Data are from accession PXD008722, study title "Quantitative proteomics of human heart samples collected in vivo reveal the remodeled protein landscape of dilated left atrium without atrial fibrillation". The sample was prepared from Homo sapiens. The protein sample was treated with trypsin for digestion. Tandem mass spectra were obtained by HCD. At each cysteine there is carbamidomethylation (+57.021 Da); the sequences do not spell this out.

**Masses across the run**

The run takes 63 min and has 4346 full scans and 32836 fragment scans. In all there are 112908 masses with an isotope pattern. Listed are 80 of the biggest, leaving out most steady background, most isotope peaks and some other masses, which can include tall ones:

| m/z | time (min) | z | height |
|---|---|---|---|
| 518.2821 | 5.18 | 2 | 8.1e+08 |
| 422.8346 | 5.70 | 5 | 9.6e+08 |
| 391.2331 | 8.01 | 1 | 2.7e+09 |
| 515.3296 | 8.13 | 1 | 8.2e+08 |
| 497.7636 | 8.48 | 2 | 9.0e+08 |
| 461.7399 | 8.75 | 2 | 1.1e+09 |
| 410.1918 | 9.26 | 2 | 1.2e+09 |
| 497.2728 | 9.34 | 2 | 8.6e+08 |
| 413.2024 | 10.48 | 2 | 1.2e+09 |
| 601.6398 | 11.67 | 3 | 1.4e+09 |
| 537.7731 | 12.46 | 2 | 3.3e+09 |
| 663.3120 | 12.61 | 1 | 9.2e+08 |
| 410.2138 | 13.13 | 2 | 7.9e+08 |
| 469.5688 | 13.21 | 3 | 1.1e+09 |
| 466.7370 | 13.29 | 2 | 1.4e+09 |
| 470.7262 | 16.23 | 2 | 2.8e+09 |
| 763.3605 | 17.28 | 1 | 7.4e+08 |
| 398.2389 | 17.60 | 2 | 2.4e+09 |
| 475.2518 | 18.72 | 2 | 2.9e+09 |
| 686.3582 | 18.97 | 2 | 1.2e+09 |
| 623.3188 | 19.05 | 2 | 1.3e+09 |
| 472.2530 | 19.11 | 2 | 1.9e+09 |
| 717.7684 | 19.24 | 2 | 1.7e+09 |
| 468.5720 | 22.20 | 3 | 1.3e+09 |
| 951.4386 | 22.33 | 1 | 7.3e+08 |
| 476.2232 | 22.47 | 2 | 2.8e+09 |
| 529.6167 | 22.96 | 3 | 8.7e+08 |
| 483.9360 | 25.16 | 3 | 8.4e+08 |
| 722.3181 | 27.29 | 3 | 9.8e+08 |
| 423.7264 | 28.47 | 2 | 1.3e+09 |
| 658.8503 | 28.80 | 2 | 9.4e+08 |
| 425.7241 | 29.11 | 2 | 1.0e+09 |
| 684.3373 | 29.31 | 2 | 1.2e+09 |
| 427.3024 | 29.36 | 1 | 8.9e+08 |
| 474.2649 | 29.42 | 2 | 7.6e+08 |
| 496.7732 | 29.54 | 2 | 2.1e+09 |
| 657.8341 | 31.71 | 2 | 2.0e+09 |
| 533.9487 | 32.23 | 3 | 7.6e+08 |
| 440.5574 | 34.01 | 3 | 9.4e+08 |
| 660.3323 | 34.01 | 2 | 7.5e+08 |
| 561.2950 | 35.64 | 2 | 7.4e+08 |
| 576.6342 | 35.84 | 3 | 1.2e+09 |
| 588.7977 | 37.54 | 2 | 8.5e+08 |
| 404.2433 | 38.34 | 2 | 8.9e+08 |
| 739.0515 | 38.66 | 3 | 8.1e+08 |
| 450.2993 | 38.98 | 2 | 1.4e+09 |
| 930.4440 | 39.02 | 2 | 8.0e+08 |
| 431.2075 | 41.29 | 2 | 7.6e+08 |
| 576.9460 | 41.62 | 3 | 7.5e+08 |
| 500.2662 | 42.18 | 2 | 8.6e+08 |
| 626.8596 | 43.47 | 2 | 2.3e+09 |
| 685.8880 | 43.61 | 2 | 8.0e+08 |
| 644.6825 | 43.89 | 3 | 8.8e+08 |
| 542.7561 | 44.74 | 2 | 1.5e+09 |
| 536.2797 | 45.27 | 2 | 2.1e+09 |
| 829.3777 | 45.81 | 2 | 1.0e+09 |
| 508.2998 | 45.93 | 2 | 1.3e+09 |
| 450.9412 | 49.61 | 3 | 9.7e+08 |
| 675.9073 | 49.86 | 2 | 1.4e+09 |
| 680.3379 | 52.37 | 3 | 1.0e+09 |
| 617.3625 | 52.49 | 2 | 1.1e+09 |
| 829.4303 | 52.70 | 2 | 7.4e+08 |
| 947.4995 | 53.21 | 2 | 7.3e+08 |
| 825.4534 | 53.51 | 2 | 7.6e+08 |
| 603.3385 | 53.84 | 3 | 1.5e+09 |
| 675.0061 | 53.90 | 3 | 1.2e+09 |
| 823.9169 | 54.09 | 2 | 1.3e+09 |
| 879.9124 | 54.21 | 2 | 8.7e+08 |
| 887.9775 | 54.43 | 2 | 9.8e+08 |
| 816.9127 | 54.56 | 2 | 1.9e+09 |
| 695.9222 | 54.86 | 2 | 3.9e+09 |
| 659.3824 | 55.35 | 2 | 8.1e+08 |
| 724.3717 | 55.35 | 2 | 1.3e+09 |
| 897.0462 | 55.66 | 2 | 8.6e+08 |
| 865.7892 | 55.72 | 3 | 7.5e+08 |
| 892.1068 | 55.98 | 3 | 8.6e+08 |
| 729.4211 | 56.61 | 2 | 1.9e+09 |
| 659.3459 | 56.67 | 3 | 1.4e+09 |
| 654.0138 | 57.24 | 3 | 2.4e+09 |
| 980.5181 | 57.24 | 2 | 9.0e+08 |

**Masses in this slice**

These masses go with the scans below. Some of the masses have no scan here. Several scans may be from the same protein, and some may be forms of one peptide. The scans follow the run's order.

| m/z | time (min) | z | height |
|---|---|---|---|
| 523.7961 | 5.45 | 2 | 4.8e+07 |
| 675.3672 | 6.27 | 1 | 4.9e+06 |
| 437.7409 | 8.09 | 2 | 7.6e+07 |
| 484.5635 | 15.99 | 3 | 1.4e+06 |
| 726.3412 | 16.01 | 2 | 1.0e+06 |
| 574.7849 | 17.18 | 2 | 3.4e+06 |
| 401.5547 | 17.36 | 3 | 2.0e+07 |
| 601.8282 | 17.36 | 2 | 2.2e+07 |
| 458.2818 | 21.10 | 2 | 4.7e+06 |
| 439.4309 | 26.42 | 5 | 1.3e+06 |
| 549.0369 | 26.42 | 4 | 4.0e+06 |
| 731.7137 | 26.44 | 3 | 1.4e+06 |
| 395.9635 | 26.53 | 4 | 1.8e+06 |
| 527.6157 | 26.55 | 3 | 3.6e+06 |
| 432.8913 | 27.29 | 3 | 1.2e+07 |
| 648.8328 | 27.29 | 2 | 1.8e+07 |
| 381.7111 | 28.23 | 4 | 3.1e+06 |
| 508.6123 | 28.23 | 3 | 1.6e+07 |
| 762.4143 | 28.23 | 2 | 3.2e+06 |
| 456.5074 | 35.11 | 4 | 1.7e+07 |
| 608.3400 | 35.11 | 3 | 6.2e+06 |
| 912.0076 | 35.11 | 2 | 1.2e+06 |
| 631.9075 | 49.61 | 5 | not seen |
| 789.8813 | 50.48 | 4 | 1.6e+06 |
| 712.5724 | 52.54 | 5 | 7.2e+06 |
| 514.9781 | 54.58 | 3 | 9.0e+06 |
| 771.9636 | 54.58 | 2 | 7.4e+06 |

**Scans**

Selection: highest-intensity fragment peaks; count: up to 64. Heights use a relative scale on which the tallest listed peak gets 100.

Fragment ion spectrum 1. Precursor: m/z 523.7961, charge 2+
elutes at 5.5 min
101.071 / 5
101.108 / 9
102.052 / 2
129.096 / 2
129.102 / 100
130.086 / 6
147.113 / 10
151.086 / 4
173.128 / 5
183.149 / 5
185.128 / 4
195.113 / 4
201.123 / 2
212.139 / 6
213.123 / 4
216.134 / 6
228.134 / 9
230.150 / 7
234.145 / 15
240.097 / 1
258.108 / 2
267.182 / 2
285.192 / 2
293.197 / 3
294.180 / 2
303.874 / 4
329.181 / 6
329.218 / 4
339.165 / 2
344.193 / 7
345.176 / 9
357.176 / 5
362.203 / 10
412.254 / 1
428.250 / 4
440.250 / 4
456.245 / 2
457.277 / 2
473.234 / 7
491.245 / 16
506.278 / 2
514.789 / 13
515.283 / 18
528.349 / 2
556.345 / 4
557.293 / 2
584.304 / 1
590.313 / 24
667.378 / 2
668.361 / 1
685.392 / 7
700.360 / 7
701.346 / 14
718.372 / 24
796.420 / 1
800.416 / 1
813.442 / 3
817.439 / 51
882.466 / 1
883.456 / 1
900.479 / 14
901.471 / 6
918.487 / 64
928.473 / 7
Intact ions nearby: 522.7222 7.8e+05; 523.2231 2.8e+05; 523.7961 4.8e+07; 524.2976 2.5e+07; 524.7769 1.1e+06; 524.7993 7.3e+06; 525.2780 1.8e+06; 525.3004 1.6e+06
Marked peaks: 147.113 [y1], 234.145 [y2], 362.203 [y3], 491.245 [y4], 590.313 [y5], 718.372 [y6], 817.439 [y7], 918.487 [y8], 230.150 [b2], 329.218 [b3], 457.277 [b4], 556.345 [b5], 685.392 [b6], 813.442 [b7], 900.479 [b8], 129.102 [y1-18], 130.086 [y1-17], 216.134 [y2-18], 344.193 [y3-18], 345.176 [y3-17], 473.234 [y4-18], 700.360 [y6-18], 701.346 [y6-17], 800.416 [y7-17], 212.139 [b2-18], 213.123 [b2-17], 440.250 [b4-17], 667.378 [b6-18], 668.361 [b6-17], 796.420 [b7-17], 882.466 [b8-18], 883.456 [b8-17], 101.108 [a1], 528.349 [a5], 514.789 [precursor-18^2+], 515.283 [precursor-17^2+], 173.128 [int(TV-28)], 201.123 [int(TV)], 228.134 [int(VQ)], 240.097 [int(EQ-18)], 258.108 [int(EQ)], 329.181 [int(TVQ)], 339.165 [int(QVE-18)], 357.176 [int(QVE)], 428.250 [int(TVQV)], 456.245 [int(VQVE)], 101.071 [Q immonium]
Peptide: KTVQVEQSK
Match confidence: very high
Source protein: Septin-7 (SEPTIN7, Q16181)

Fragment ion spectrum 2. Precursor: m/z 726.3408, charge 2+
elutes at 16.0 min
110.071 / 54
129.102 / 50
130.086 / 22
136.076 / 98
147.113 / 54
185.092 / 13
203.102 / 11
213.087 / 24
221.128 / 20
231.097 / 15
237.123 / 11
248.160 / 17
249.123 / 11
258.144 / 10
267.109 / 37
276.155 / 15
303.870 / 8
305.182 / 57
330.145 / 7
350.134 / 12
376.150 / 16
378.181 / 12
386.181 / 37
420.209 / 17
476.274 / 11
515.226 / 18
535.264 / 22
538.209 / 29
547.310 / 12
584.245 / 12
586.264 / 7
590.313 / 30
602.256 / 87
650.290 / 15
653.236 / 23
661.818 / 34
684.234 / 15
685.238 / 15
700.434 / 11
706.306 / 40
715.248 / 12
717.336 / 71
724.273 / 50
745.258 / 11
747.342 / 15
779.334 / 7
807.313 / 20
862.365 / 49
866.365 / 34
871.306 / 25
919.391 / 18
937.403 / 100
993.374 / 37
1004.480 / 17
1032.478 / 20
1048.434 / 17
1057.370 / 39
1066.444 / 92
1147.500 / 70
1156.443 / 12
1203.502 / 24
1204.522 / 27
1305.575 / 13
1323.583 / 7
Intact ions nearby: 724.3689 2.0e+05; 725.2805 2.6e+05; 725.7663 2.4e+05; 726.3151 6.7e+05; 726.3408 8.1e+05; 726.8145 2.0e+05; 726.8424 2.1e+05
Marked peaks: 147.113 [y1], 248.160 [y2], 305.182 [y3], 420.209 [y4], 590.313 [y6], 661.818 [y12^2+], 747.342 [b6], 862.365 [b7], 919.391 [b8], 1032.478 [b9], 1147.500 [b10], 1204.522 [b11], 1305.575 [b12], 129.102 [y1-18], 130.086 [y1-17], 249.123 [a2], 1004.480 [a9], 717.336 [precursor-18^2+]
Peptide: EFRGQEN(deam)GLDGTK
Match confidence: very high
Source protein: Ubiquitin-associated protein 2-like (UBAP2L, Q14157)

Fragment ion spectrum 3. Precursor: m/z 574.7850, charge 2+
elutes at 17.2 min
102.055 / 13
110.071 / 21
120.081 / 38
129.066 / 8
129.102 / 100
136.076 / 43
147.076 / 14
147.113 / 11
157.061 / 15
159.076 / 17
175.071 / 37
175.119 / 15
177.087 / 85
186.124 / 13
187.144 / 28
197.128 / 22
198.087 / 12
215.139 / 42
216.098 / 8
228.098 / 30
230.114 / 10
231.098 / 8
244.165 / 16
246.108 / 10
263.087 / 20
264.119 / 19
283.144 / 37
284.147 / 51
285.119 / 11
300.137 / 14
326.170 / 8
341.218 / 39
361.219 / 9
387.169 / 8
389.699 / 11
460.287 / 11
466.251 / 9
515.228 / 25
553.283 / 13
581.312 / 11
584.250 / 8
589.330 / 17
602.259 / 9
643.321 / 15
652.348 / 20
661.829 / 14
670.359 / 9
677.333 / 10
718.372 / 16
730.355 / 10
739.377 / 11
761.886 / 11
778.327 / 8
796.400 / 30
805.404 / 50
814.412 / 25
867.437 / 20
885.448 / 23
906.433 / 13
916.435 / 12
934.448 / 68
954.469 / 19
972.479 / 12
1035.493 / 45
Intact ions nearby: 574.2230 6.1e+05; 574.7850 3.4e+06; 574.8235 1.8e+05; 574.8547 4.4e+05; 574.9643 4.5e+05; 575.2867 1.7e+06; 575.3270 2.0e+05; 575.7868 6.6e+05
Marked peaks: 177.087 [y2], 264.119 [y3], 906.433 [y10], 670.359 [b6], 814.412 [b8], 885.448 [b9], 972.479 [b10], 159.076 [y2-18], 246.108 [y3-18], 581.312 [b5-18], 652.348 [b6-18], 739.377 [b7-18], 796.400 [b8-18], 867.437 [b9-18], 954.469 [b10-18], 102.055 [a1], 215.139 [a2], 198.087 [int(ASG-18)], 216.098 [int(ASG)], 300.137 [int(PMA)], 387.169 [int(PMAS)], 515.228 [int(PMASGA)]
Peptide: ELKPMASGASSA
Match confidence: very high
Source protein: Choline transporter-like protein 1 (SLC44A1, Q8WWI5)

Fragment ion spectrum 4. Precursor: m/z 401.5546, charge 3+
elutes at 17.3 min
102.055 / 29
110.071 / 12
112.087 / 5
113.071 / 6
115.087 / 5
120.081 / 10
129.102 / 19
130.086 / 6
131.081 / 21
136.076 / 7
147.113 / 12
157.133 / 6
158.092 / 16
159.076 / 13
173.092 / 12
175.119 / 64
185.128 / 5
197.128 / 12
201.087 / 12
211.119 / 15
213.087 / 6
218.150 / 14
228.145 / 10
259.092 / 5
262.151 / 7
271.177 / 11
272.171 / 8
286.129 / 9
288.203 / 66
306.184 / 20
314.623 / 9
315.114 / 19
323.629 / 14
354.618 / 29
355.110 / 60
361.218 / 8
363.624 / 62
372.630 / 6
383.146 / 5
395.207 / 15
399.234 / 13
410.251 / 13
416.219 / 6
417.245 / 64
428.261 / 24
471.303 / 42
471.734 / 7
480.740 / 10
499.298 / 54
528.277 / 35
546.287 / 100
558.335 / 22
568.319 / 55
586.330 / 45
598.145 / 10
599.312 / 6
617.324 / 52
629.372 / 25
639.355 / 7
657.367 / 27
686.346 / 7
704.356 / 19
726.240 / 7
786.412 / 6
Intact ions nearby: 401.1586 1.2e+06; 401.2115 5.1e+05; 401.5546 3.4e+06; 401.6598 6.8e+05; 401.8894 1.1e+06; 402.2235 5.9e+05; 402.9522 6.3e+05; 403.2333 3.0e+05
Marked peaks: 175.119 [y1], 288.203 [y2], 417.245 [y3], 546.287 [y4], 617.324 [y5], 704.356 [y6], 228.145 [b2], 428.261 [b4], 499.298 [b5], 586.330 [b6], 657.367 [b7], 786.412 [b8], 158.092 [y1-17], 271.177 [y2-17], 399.234 [y3-18], 528.277 [y4-18], 599.312 [y5-18], 686.346 [y6-18], 211.119 [b2-17], 410.251 [b4-18], 568.319 [b6-18], 639.355 [b7-18], 471.303 [a5], 558.335 [a6], 629.372 [a7], 131.081 [int(SA-28)], 159.076 [int(SA)], 173.092 [int(AE-28)], 201.087 [int(AE)], 259.092 [int(EE)], 102.055 [E immonium], 112.087 [R-17 immonium]
Peptide: ARISASAEELR
Match confidence: very high
Source protein: Apolipoprotein A-IV (APOA4, P06727)

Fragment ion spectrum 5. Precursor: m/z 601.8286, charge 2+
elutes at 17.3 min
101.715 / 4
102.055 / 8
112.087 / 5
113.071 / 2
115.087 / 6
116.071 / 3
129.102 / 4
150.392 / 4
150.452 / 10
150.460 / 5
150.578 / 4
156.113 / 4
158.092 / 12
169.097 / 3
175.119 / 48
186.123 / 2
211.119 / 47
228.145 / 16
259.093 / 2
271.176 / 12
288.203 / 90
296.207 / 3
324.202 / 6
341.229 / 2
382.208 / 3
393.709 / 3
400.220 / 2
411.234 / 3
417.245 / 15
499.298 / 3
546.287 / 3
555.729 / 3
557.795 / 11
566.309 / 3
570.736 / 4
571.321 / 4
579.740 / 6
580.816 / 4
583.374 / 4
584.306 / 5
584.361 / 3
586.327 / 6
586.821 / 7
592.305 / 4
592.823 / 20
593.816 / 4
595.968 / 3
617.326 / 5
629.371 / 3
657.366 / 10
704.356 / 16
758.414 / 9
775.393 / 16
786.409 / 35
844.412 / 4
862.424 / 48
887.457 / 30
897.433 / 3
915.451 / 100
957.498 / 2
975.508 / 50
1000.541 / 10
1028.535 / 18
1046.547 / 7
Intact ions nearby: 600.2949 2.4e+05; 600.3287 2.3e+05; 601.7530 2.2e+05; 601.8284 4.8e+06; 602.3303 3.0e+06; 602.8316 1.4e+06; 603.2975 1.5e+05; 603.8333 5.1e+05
Same neutral mass as scan 4, in a different charge state and at about the same time. The peaks in common include that scan's b7, b8, y1, y2, y3, y4, y5 and y6.
Marked peaks: 175.119 [y1], 288.203 [y2], 417.245 [y3], 546.287 [y4], 617.326 [y5], 704.356 [y6], 775.393 [y7], 862.424 [y8], 975.508 [y9], 566.309 [y10^2+], 228.145 [b2], 341.229 [b3], 499.298 [b5], 586.327 [b6], 657.366 [b7], 786.409 [b8], 393.709 [b8^2+], 915.451 [b9], 1028.535 [b10], 158.092 [y1-17], 271.176 [y2-17], 400.220 [y3-17], 844.412 [y8-18], 957.498 [y9-18], 557.795 [y10-17^2+], 211.119 [b2-17], 324.202 [b3-17], 411.234 [b4-17], 897.433 [b9-18], 629.371 [a7], 758.414 [a8], 887.457 [a9], 1000.541 [a10], 592.823 [precursor-18^2+], 259.093 [int(EE)], 102.055 [E immonium], 112.087 [R-17 immonium]
Peptide: ARISASAEELR
Match confidence: very high
Source protein: Apolipoprotein A-IV (APOA4, P06727)

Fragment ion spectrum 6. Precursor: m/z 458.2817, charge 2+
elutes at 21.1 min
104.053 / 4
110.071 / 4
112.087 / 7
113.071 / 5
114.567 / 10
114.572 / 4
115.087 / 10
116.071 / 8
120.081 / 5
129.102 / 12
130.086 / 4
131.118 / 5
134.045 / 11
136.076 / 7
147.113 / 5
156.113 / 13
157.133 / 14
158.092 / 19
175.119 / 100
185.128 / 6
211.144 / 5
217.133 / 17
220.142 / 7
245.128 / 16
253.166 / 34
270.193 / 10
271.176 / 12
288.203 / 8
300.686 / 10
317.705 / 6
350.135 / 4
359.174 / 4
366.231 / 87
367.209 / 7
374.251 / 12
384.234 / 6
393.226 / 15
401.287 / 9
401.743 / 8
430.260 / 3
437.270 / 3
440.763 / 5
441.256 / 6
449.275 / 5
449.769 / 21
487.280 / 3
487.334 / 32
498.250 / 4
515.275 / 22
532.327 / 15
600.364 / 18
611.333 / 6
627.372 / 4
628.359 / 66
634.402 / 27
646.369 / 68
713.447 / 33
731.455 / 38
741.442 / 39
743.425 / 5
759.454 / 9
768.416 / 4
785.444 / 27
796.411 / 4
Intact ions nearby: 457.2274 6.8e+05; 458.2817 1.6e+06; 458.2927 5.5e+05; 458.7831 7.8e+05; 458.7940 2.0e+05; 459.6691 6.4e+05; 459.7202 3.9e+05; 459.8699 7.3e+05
Marked peaks: 175.119 [y1], 288.203 [y2], 401.287 [y3], 532.327 [y4], 646.369 [y5], 401.743 [y6^2+], 270.193 [b2], 384.234 [b3], 515.275 [b4], 628.359 [b5], 741.442 [b6], 158.092 [y1-17], 271.176 [y2-17], 785.444 [y6-17], 393.226 [y6-17^2+], 253.166 [b2-17], 367.209 [b3-17], 498.250 [b4-17], 611.333 [b5-17], 487.280 [a4], 600.364 [a5], 713.447 [a6], 449.275 [precursor-18^2+], 449.769 [precursor-17^2+], 359.174 [int(NML)], 104.053 [M immonium], 112.087 [R-17 immonium]
Peptide: LRNMLIR
Match confidence: very high
Source protein: Septin-7 (SEPTIN7, Q16181) (or a close relative)

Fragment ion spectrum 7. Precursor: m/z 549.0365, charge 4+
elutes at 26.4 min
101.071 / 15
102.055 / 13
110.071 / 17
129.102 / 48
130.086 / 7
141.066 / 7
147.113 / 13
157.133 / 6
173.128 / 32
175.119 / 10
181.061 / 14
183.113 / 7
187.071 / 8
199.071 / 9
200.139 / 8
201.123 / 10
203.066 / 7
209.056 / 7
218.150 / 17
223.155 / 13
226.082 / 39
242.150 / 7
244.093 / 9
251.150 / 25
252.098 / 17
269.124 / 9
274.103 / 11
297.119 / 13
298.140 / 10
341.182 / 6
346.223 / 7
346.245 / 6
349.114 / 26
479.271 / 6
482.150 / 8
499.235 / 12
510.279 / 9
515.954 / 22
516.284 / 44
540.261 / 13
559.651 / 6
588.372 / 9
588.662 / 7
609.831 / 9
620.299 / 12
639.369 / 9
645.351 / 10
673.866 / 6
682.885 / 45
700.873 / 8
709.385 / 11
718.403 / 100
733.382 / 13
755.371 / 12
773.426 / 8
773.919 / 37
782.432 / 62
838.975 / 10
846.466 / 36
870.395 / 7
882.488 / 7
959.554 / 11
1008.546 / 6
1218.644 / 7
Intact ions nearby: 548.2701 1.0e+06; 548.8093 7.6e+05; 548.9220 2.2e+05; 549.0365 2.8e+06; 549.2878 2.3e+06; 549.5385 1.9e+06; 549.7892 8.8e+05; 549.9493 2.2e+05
Marked peaks: 147.113 [y1], 218.150 [y2], 346.245 [y3], 588.372 [y5], 1008.546 [y9], 639.369 [y11^2+], 682.885 [y12^2+], 718.403 [y13^2+], 479.271 [y13^3+], 782.432 [y14^2+], 838.975 [y15^2+], 559.651 [y15^3+], 882.488 [y16^2+], 588.662 [y16^3+], 244.093 [b2], 129.102 [y1-18], 130.086 [y1-17], 200.139 [y2-18], 201.123 [y2-17], 773.426 [y14-18^2+], 773.919 [y14-17^2+], 226.082 [b2-18], 297.119 [b3-18], 102.055 [a1], 187.071 [int(AD)], 203.066 [int(DS)], 242.150 [int(LQ)], 274.103 [int(ADS)], 101.071 [Q immonium], 110.071 [H immonium]
Peptide: ENADSLQASLRPHADELKAK
Match confidence: very high
Source protein: Apolipoprotein A-IV (APOA4, P06727)
Likely also present: HLLIGVSSDR, charge 2, m/z 548.81; its peaks: 175.119 [y1], 251.150 [b2], 620.299 [y6], 733.382 [y7], 846.466 [y8], 959.554 [y9]

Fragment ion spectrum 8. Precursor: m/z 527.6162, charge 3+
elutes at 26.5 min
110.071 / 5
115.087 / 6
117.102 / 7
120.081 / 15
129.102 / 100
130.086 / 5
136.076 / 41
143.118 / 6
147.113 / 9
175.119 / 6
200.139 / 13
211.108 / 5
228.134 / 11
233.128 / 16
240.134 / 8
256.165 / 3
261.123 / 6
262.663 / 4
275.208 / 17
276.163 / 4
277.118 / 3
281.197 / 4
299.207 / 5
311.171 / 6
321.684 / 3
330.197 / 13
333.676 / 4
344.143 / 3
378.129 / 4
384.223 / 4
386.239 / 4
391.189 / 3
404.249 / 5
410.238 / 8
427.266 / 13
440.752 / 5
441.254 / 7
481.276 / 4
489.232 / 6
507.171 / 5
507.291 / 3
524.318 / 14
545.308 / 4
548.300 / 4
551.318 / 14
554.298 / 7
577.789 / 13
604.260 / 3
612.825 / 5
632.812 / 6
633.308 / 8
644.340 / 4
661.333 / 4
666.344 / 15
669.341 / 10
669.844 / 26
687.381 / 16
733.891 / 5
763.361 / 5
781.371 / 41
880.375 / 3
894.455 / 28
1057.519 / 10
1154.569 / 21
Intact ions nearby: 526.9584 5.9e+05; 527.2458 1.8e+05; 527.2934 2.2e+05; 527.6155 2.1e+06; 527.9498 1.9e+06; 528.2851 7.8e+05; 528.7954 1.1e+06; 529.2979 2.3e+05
Marked peaks: 147.113 [y1], 275.208 [y2], 404.249 [y3], 551.318 [y4], 276.163 [y4^2+], 666.344 [y5], 333.676 [y5^2+], 781.371 [y6], 391.189 [y6^2+], 894.455 [y7], 1057.519 [y8], 1154.569 [y9], 577.789 [y9^2+], 200.139 [b2], 299.207 [b3], 427.266 [b4], 524.318 [b5], 262.663 [b5^2+], 687.381 [b6], 129.102 [y1-18], 130.086 [y1-17], 386.239 [y3-18], 763.361 [y6-18], 632.812 [y10-18^2+], 633.308 [y10-17^2+], 281.197 [b3-18], 410.238 [b4-17], 507.291 [b5-17], 228.134 [int(VQ)], 233.128 [int(PY-28)], 261.123 [int(PY)], 277.118 [int(FQ(deam))], 344.143 [int(LDD)], 378.129 [int(DDF)], 489.232 [int(PYLD)], 507.171 [int(DDFQ(deam))], 604.260 [int(PYLDD)], 120.081 [F immonium], 136.076 [Y immonium]
Peptide: AKVQPYLDDFQ(deam)KK
Match confidence: very high
Source protein: Apolipoprotein A-I (APOA1, P02647)

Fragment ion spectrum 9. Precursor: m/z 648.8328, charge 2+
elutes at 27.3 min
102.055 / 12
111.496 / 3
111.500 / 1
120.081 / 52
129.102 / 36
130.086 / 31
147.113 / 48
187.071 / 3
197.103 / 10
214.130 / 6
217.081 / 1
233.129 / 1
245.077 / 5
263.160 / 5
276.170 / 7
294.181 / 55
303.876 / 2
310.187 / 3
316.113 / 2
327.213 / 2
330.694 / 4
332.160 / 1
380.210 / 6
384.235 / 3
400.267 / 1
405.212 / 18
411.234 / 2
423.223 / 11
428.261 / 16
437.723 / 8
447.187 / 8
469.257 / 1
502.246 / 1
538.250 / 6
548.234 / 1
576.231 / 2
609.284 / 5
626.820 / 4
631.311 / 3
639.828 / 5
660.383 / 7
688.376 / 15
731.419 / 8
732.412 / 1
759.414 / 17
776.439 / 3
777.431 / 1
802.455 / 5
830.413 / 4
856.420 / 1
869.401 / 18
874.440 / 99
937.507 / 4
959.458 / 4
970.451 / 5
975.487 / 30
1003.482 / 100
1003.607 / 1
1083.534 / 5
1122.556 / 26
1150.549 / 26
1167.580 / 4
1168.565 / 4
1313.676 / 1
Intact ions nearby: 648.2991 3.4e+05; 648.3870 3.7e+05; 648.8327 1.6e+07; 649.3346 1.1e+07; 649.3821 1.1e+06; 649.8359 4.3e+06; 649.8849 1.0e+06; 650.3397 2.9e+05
Marked peaks: 147.113 [y1], 294.181 [y2], 423.223 [y3], 538.250 [y4], 609.284 [y5], 869.401 [y7], 970.451 [y8], 1083.534 [y9], 214.130 [b2], 327.213 [b3], 428.261 [b4], 263.160 [b5^2+], 688.376 [b6], 759.414 [b7], 380.210 [b7^2+], 874.440 [b8], 437.723 [b8^2+], 1003.482 [b9], 502.246 [b9^2+], 1150.549 [b10], 129.102 [y1-18], 130.086 [y1-17], 276.170 [y2-18], 405.212 [y3-18], 197.103 [b2-17], 310.187 [b3-17], 411.234 [b4-17], 400.267 [a4], 660.383 [a6], 731.419 [a7], 975.487 [a9], 1122.556 [a10], 639.828 [precursor-18^2+], 187.071 [int(AD)], 217.081 [int(DE-28)], 245.077 [int(DE)], 316.113 [int(ADE)], 332.160 [int(PYA)], 447.187 [int(PYAD)], 576.231 [int(PYADE)], 102.055 [E immonium], 120.081 [F immonium]
Peptide: GRLTPYADEFK
Match confidence: very high
Source protein: Apolipoprotein A-IV (APOA4, P06727)

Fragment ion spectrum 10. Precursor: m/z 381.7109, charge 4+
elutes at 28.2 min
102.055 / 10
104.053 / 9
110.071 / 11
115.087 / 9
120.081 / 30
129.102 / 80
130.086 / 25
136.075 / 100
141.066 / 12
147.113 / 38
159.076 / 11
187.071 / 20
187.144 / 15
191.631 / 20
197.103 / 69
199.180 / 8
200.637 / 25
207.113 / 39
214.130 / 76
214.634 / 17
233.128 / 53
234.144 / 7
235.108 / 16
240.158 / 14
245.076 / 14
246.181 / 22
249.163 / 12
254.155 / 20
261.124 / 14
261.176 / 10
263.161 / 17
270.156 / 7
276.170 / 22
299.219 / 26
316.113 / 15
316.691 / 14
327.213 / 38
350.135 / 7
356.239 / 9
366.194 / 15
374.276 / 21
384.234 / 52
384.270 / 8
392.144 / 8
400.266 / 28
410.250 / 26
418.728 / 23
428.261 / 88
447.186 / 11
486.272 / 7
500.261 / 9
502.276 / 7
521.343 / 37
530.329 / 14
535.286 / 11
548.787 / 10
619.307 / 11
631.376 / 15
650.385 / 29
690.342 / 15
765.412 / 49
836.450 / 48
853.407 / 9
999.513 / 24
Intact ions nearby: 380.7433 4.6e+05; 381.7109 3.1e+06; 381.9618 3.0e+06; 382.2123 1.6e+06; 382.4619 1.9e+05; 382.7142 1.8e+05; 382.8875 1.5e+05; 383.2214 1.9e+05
Against scan 9, this peptide measures about 227.16 Da heavier. The peaks in common include that scan's b2, b3, b4, b5^2+ and y1. Shifted by that mass: scan 9's y2 to 521.343 (y4 here), y3 to 650.385 (y5 here), y4 to 765.412 (y6 here), y5 to 836.450 (y7 here).
Marked peaks: 147.113 [y1], 246.181 [y2], 374.276 [y3], 521.343 [y4], 261.176 [y4^2+], 650.385 [y5], 765.412 [y6], 836.450 [y7], 418.728 [y7^2+], 999.513 [y8], 500.261 [y8^2+], 548.787 [y9^2+], 366.194 [y9^3+], 214.130 [b2], 327.213 [b3], 428.261 [b4], 214.634 [b4^2+], 263.161 [b5^2+], 129.102 [y1-18], 130.086 [y1-17], 316.691 [y5-18^2+], 197.103 [b2-17], 410.250 [b4-18], 254.155 [b5-18^2+], 299.219 [a3], 400.266 [a4], 159.076 [int(AD-28)], 187.071 [int(AD)], 207.113 [int(YA-28)], 233.128 [int(PY-28)], 235.108 [int(YA)], 245.076 [int(DE)], 261.124 [int(PY)], 276.170 [int(FK)], 316.113 [int(ADE)], 350.135 [int(YAD)], 392.144 [int(DEF)], 447.186 [int(PYAD)], 102.055 [E immonium], 120.081 [F immonium], 136.075 [Y immonium]
Peptide: GRLTPYADEFKVK
Match confidence: very high
Source protein: Apolipoprotein A-IV (APOA4, P06727)

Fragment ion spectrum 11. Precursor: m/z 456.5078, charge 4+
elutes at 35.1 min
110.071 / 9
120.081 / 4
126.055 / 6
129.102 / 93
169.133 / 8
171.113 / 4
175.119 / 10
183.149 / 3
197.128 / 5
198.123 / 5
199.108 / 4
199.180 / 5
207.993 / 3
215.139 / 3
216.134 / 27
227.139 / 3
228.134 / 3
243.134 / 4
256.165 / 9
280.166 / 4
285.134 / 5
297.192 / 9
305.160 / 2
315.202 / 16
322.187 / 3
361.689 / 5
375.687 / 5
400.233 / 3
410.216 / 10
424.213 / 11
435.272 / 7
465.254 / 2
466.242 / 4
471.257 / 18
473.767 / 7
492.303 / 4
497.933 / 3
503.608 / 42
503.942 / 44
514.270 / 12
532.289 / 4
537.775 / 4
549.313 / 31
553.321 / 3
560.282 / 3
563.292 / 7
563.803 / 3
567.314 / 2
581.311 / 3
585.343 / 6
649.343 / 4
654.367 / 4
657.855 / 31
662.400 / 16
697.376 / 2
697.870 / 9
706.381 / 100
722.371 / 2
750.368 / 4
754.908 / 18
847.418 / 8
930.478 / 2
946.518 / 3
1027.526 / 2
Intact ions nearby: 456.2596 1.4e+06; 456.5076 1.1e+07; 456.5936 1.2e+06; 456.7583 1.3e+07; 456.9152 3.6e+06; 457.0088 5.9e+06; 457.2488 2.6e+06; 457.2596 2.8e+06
Marked peaks: 175.119 [y1], 322.187 [y2], 435.272 [y3], 549.313 [y4], 662.400 [y5], 400.233 [y6^2+], 946.518 [y7], 473.767 [y7^2+], 657.855 [y10^2+], 706.381 [y11^2+], 471.257 [y11^3+], 754.908 [y12^2+], 503.608 [y12^3+], 216.134 [b2], 315.202 [b3], 581.311 [b10^2+], 305.160 [y2-17], 532.289 [y4-17], 465.254 [y7-17^2+], 649.343 [y10-17^2+], 697.376 [y11-18^2+], 697.870 [y11-17^2+], 198.123 [b2-18], 199.108 [b2-17], 297.192 [b3-18], 169.133 [int(VP-28)], 197.128 [int(VP)], 228.134 [int(IN)], 285.134 [int(FH)], 466.242 [int(PPRD)], 563.292 [int(PPPRD)], 750.368 [int(PPRDFH)], 110.071 [H immonium], 120.081 [F immonium], 503.942 [y12^3+ 13C]
Peptide: SKVPPPRDFHINLFR
Match confidence: very high
Source protein: Complement C2 (C2, P06681)

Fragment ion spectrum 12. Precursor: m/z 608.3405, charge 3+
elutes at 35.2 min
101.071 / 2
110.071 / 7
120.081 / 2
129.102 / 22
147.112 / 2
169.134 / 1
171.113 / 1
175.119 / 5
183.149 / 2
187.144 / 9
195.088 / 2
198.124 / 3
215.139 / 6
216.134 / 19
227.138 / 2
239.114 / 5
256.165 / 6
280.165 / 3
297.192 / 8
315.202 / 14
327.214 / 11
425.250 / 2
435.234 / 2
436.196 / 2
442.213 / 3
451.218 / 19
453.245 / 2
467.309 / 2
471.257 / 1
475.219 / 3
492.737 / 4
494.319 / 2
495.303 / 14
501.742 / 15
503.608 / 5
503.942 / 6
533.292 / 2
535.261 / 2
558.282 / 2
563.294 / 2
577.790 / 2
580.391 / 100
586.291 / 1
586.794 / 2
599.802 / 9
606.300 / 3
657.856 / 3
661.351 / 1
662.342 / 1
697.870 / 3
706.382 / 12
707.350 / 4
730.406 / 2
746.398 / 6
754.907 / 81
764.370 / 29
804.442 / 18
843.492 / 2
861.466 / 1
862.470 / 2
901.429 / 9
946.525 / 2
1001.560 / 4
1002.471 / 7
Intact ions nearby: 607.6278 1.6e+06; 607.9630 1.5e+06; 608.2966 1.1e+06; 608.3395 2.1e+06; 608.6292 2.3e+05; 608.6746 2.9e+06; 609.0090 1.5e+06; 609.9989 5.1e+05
The same neutral mass as scan 11, at another charge and at about the same time. Shared peaks include that scan's b2, b3, y1, y7, y10^2+, y11^2+, y12^2+ and y12^3+.
Marked peaks: 175.119 [y1], 946.525 [y7], 657.856 [y10^2+], 706.382 [y11^2+], 754.907 [y12^2+], 503.608 [y12^3+], 804.442 [y13^2+], 216.134 [b2], 315.202 [b3], 697.870 [y11-17^2+], 746.398 [y12-17^2+], 198.124 [b2-18], 297.192 [b3-18], 563.294 [int(PPPRD)], 110.071 [H immonium], 120.081 [F immonium], 503.942 [y12^3+ 13C]
Peptide: SKVPPPRDFHINLFR
Match confidence: high
Source protein: Complement C2 (C2, P06681)

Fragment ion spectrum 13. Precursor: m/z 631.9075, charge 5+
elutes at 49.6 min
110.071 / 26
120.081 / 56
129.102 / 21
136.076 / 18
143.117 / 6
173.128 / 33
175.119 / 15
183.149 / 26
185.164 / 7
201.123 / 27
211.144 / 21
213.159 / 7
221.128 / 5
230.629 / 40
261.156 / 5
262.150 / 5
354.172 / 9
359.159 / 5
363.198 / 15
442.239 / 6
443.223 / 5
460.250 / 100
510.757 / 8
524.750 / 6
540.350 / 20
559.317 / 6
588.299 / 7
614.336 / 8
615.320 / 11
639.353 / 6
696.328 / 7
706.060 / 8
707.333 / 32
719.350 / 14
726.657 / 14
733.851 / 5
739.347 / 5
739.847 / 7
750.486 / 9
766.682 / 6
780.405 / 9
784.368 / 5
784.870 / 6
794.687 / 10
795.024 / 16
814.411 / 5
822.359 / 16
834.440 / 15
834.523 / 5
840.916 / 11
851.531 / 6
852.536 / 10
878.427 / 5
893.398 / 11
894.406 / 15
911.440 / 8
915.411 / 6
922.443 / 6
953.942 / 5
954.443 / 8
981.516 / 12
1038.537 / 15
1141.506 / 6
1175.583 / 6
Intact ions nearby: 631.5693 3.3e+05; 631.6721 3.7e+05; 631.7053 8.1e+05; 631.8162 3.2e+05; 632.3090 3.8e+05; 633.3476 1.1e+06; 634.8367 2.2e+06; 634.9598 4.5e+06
Marked peaks: 175.119 [y1], 262.150 [y2], 363.198 [y3], 460.250 [y4], 230.629 [y4^2+], 834.440 [y8], 981.516 [y9], 1038.537 [y10], 1175.583 [y11], 588.299 [y11^2+], 953.942 [y19^2+], 915.411 [y26^3+], 201.123 [b2], 442.239 [y4-18], 443.223 [y4-17], 173.128 [a2], 183.149 [int(PL-28)], 211.144 [int(PL)], 110.071 [H immonium], 120.081 [F immonium], 954.443 [y19^2+ 13C]
Peptide: ISPLFGHLDMHSGAQSGPM(ox)HGFGFGLPTSR at M+1
Match confidence: moderate
Next best: ISPLFGHLDM(ox)HSGAQSGPMHGFGFGLPTSR at M+1, very low
Source protein: Branched-chain alpha-ketoacid dehydrogenase kinase (BCKDK, O14874)

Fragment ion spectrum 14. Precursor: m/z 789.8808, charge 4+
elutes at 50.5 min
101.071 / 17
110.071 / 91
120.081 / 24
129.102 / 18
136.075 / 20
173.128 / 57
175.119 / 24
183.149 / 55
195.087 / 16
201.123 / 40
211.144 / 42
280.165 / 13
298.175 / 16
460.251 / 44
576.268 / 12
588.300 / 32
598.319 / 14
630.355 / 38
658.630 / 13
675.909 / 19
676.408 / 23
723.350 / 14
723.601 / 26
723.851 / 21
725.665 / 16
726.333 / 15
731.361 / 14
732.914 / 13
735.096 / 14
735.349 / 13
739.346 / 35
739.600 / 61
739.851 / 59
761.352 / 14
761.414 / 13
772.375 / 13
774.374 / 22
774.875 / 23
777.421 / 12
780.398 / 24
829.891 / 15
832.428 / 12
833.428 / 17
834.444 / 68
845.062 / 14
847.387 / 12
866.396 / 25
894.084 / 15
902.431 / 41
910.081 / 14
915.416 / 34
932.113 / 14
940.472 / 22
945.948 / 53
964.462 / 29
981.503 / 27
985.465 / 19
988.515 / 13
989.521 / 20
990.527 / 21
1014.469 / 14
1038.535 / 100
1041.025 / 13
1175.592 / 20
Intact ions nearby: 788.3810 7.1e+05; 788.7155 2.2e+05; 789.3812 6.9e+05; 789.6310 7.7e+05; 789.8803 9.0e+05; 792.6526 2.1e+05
Marked peaks: 175.119 [y1], 460.251 [y4], 630.355 [y6], 777.421 [y7], 834.444 [y8], 1038.535 [y10], 1175.592 [y11], 588.300 [y11^2+], 774.374 [y15^2+], 902.431 [y18^2+], 945.948 [y19^2+], 1014.469 [y20^2+], 725.665 [y21^3+], 847.387 [y24^3+], 866.396 [y25^3+], 915.416 [y26^3+], 985.465 [y28^3+], 739.346 [y28^4+], 201.123 [b2], 298.175 [b3], 829.891 [y16-17^2+], 280.165 [b3-18], 173.128 [a2], 183.149 [int(PL-28)], 195.087 [int(GH)], 211.144 [int(PL)], 101.071 [Q immonium], 110.071 [H immonium], 120.081 [F immonium], 739.600 [y28^4+ 13C], 739.851 [y28^4+ 13C2], 774.875 [y15^2+ 13C]
Peptide: ISPLFGHLDM(ox)HSGAQSGPMHGFGFGLPTSR at M+2
Match confidence: high
Source protein: Branched-chain alpha-ketoacid dehydrogenase kinase (BCKDK, O14874)

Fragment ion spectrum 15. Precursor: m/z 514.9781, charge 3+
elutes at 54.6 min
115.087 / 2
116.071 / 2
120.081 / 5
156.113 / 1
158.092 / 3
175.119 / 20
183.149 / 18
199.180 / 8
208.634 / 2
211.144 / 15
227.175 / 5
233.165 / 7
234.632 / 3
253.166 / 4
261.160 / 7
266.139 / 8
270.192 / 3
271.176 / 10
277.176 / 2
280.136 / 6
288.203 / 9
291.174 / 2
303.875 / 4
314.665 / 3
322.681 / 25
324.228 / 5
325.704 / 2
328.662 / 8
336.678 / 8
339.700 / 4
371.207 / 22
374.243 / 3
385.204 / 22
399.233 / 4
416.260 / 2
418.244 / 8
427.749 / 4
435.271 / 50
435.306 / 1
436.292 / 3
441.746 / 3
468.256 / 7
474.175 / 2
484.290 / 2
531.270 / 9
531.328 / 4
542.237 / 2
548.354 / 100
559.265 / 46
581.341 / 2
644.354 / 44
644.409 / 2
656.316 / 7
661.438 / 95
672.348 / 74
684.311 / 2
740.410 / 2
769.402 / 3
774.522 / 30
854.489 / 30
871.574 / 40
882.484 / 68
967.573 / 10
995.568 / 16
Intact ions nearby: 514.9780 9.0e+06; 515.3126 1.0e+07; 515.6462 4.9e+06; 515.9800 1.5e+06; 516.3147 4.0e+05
Marked peaks: 175.119 [y1], 288.203 [y2], 435.271 [y3], 548.354 [y4], 661.438 [y5], 774.522 [y6], 871.574 [y7], 436.292 [y7^2+], 270.192 [b2], 399.233 [b3], 559.265 [b4], 280.136 [b4^2+], 672.348 [b5], 336.678 [b5^2+], 769.402 [b6], 385.204 [b6^2+], 882.484 [b7], 441.746 [b7^2+], 995.568 [b8], 158.092 [y1-17], 271.176 [y2-17], 418.244 [y3-17], 531.328 [y4-17], 644.409 [y5-17], 253.166 [b2-17], 542.237 [b4-17], 531.270 [a4], 644.354 [a5], 854.489 [a7], 967.573 [a8], 183.149 [int(LP-28)], 199.180 [int(LI-28)], 211.144 [int(LP)], 227.175 [int(LI)], 233.165 [int(IF-28)], 261.160 [int(IF)], 324.228 [int(LPL)], 374.243 [int(IIF)], 120.081 [F immonium]
Peptide: LRECLPLIIFLR
Match confidence: very high
Source protein: Small ribosomal subunit protein eS4, X isoform (RPS4X, P62701)

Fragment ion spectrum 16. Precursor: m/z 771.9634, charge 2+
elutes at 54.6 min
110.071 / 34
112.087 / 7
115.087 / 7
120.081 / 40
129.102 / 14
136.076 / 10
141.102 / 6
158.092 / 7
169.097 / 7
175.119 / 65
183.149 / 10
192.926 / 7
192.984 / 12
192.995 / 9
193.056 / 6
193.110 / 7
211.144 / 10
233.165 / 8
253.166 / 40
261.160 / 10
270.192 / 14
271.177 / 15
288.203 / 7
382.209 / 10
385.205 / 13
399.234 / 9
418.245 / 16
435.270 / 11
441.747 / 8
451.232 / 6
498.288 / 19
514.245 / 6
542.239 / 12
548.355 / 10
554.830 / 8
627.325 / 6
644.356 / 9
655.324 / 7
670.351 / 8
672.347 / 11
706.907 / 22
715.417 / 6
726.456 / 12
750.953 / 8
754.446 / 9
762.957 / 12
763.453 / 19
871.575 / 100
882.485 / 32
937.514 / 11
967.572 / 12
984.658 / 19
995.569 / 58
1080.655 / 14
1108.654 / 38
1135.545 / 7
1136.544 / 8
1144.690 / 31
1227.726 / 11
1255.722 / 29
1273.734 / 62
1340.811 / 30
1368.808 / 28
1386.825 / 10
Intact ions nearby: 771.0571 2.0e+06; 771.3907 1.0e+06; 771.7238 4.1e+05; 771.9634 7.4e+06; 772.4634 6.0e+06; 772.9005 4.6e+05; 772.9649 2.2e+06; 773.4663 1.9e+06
Same neutral mass as scan 15, at another charge and at about the same time. Recurring here: that scan's b7, b7^2+, b8, y1, y2, y3, y4 and y7.
Marked peaks: 175.119 [y1], 288.203 [y2], 435.270 [y3], 548.355 [y4], 871.575 [y7], 984.658 [y8], 1144.690 [y9], 1273.734 [y10], 715.417 [y11^2+], 270.192 [b2], 399.234 [b3], 672.347 [b5], 385.205 [b6^2+], 882.485 [b7], 441.747 [b7^2+], 995.569 [b8], 498.288 [b8^2+], 1108.654 [b9], 554.830 [b9^2+], 1255.722 [b10], 1368.808 [b11], 158.092 [y1-17], 271.177 [y2-17], 418.245 [y3-17], 706.907 [y11-17^2+], 253.166 [b2-17], 382.209 [b3-17], 542.239 [b4-17], 655.324 [b5-17], 644.356 [a5], 967.572 [a8], 1080.655 [a9], 1227.726 [a10], 1340.811 [a11], 762.957 [precursor-18^2+], 763.453 [precursor-17^2+], 183.149 [int(LP-28)], 211.144 [int(LP)], 233.165 [int(IF-28)], 261.160 [int(IF)], 112.087 [R-17 immonium], 120.081 [F immonium]
Peptide: LRECLPLIIFLR
Match confidence: very high
Source protein: Small ribosomal subunit protein eS4, X isoform (RPS4X, P62701)

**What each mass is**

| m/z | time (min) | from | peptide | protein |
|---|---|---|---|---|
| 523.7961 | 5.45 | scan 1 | KTVQVEQSK | SEPTIN7 |
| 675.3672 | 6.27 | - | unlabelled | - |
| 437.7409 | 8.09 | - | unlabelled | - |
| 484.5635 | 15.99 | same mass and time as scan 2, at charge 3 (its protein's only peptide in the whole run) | EFRGQEN(deam)GLDGTK | UBAP2L (rests on one peptide) |
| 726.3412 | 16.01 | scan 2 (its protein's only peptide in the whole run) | EFRGQEN(deam)GLDGTK | UBAP2L (rests on one peptide) |
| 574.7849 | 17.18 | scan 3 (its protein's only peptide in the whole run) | ELKPMASGASSA | SLC44A1 (rests on one peptide) |
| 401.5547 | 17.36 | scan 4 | ARISASAEELR | APOA4 |
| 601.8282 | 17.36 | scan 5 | ARISASAEELR | APOA4 |
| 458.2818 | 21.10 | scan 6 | LRNMLIR | SEPTIN7 (or a close relative) |
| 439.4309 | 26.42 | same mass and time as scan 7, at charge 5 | ENADSLQASLRPHADELKAK | APOA4 |
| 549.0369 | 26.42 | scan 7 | ENADSLQASLRPHADELKAK | APOA4 |
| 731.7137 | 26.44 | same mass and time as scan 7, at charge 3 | ENADSLQASLRPHADELKAK | APOA4 |
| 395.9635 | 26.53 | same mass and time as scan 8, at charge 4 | AKVQPYLDDFQ(deam)KK | APOA1 |
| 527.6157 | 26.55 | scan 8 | AKVQPYLDDFQ(deam)KK | APOA1 |
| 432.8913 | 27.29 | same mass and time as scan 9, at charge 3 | GRLTPYADEFK | APOA4 |
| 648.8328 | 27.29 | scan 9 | GRLTPYADEFK | APOA4 |
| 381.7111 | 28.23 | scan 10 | GRLTPYADEFKVK | APOA4 |
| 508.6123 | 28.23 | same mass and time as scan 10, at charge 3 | GRLTPYADEFKVK | APOA4 |
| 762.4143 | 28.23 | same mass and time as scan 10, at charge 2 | GRLTPYADEFKVK | APOA4 |
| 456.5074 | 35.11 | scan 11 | SKVPPPRDFHINLFR | C2 |
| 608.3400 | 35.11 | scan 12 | SKVPPPRDFHINLFR | C2 |
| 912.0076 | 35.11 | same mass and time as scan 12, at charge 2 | SKVPPPRDFHINLFR | C2 |
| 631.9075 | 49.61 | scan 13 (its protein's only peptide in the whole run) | ISPLFGHLDMHSGAQSGPM(ox)HGFGFGLPTSR at M+1 (site uncertain) | BCKDK (rests on one peptide) |
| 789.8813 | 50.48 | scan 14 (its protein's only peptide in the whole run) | ISPLFGHLDM(ox)HSGAQSGPMHGFGFGLPTSR at M+2 | BCKDK (rests on one peptide) |
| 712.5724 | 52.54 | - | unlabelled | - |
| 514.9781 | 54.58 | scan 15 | LRECLPLIIFLR | RPS4X |
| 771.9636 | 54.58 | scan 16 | LRECLPLIIFLR | RPS4X |

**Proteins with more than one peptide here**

- Scans 1 and 6: 2 peptides of Septin-7 (SEPTIN7, Q16181). These scans cover residues 89-97 and 285-291 of its 437 residues. 1 of the peptides could also come from a close relative.
- Scans 4, 5, 7, 9 and 10: 4 peptides of Apolipoprotein A-IV (APOA4, P06727). These scans cover residues 170-189, 199-211 and 254-264 of its 396 residues.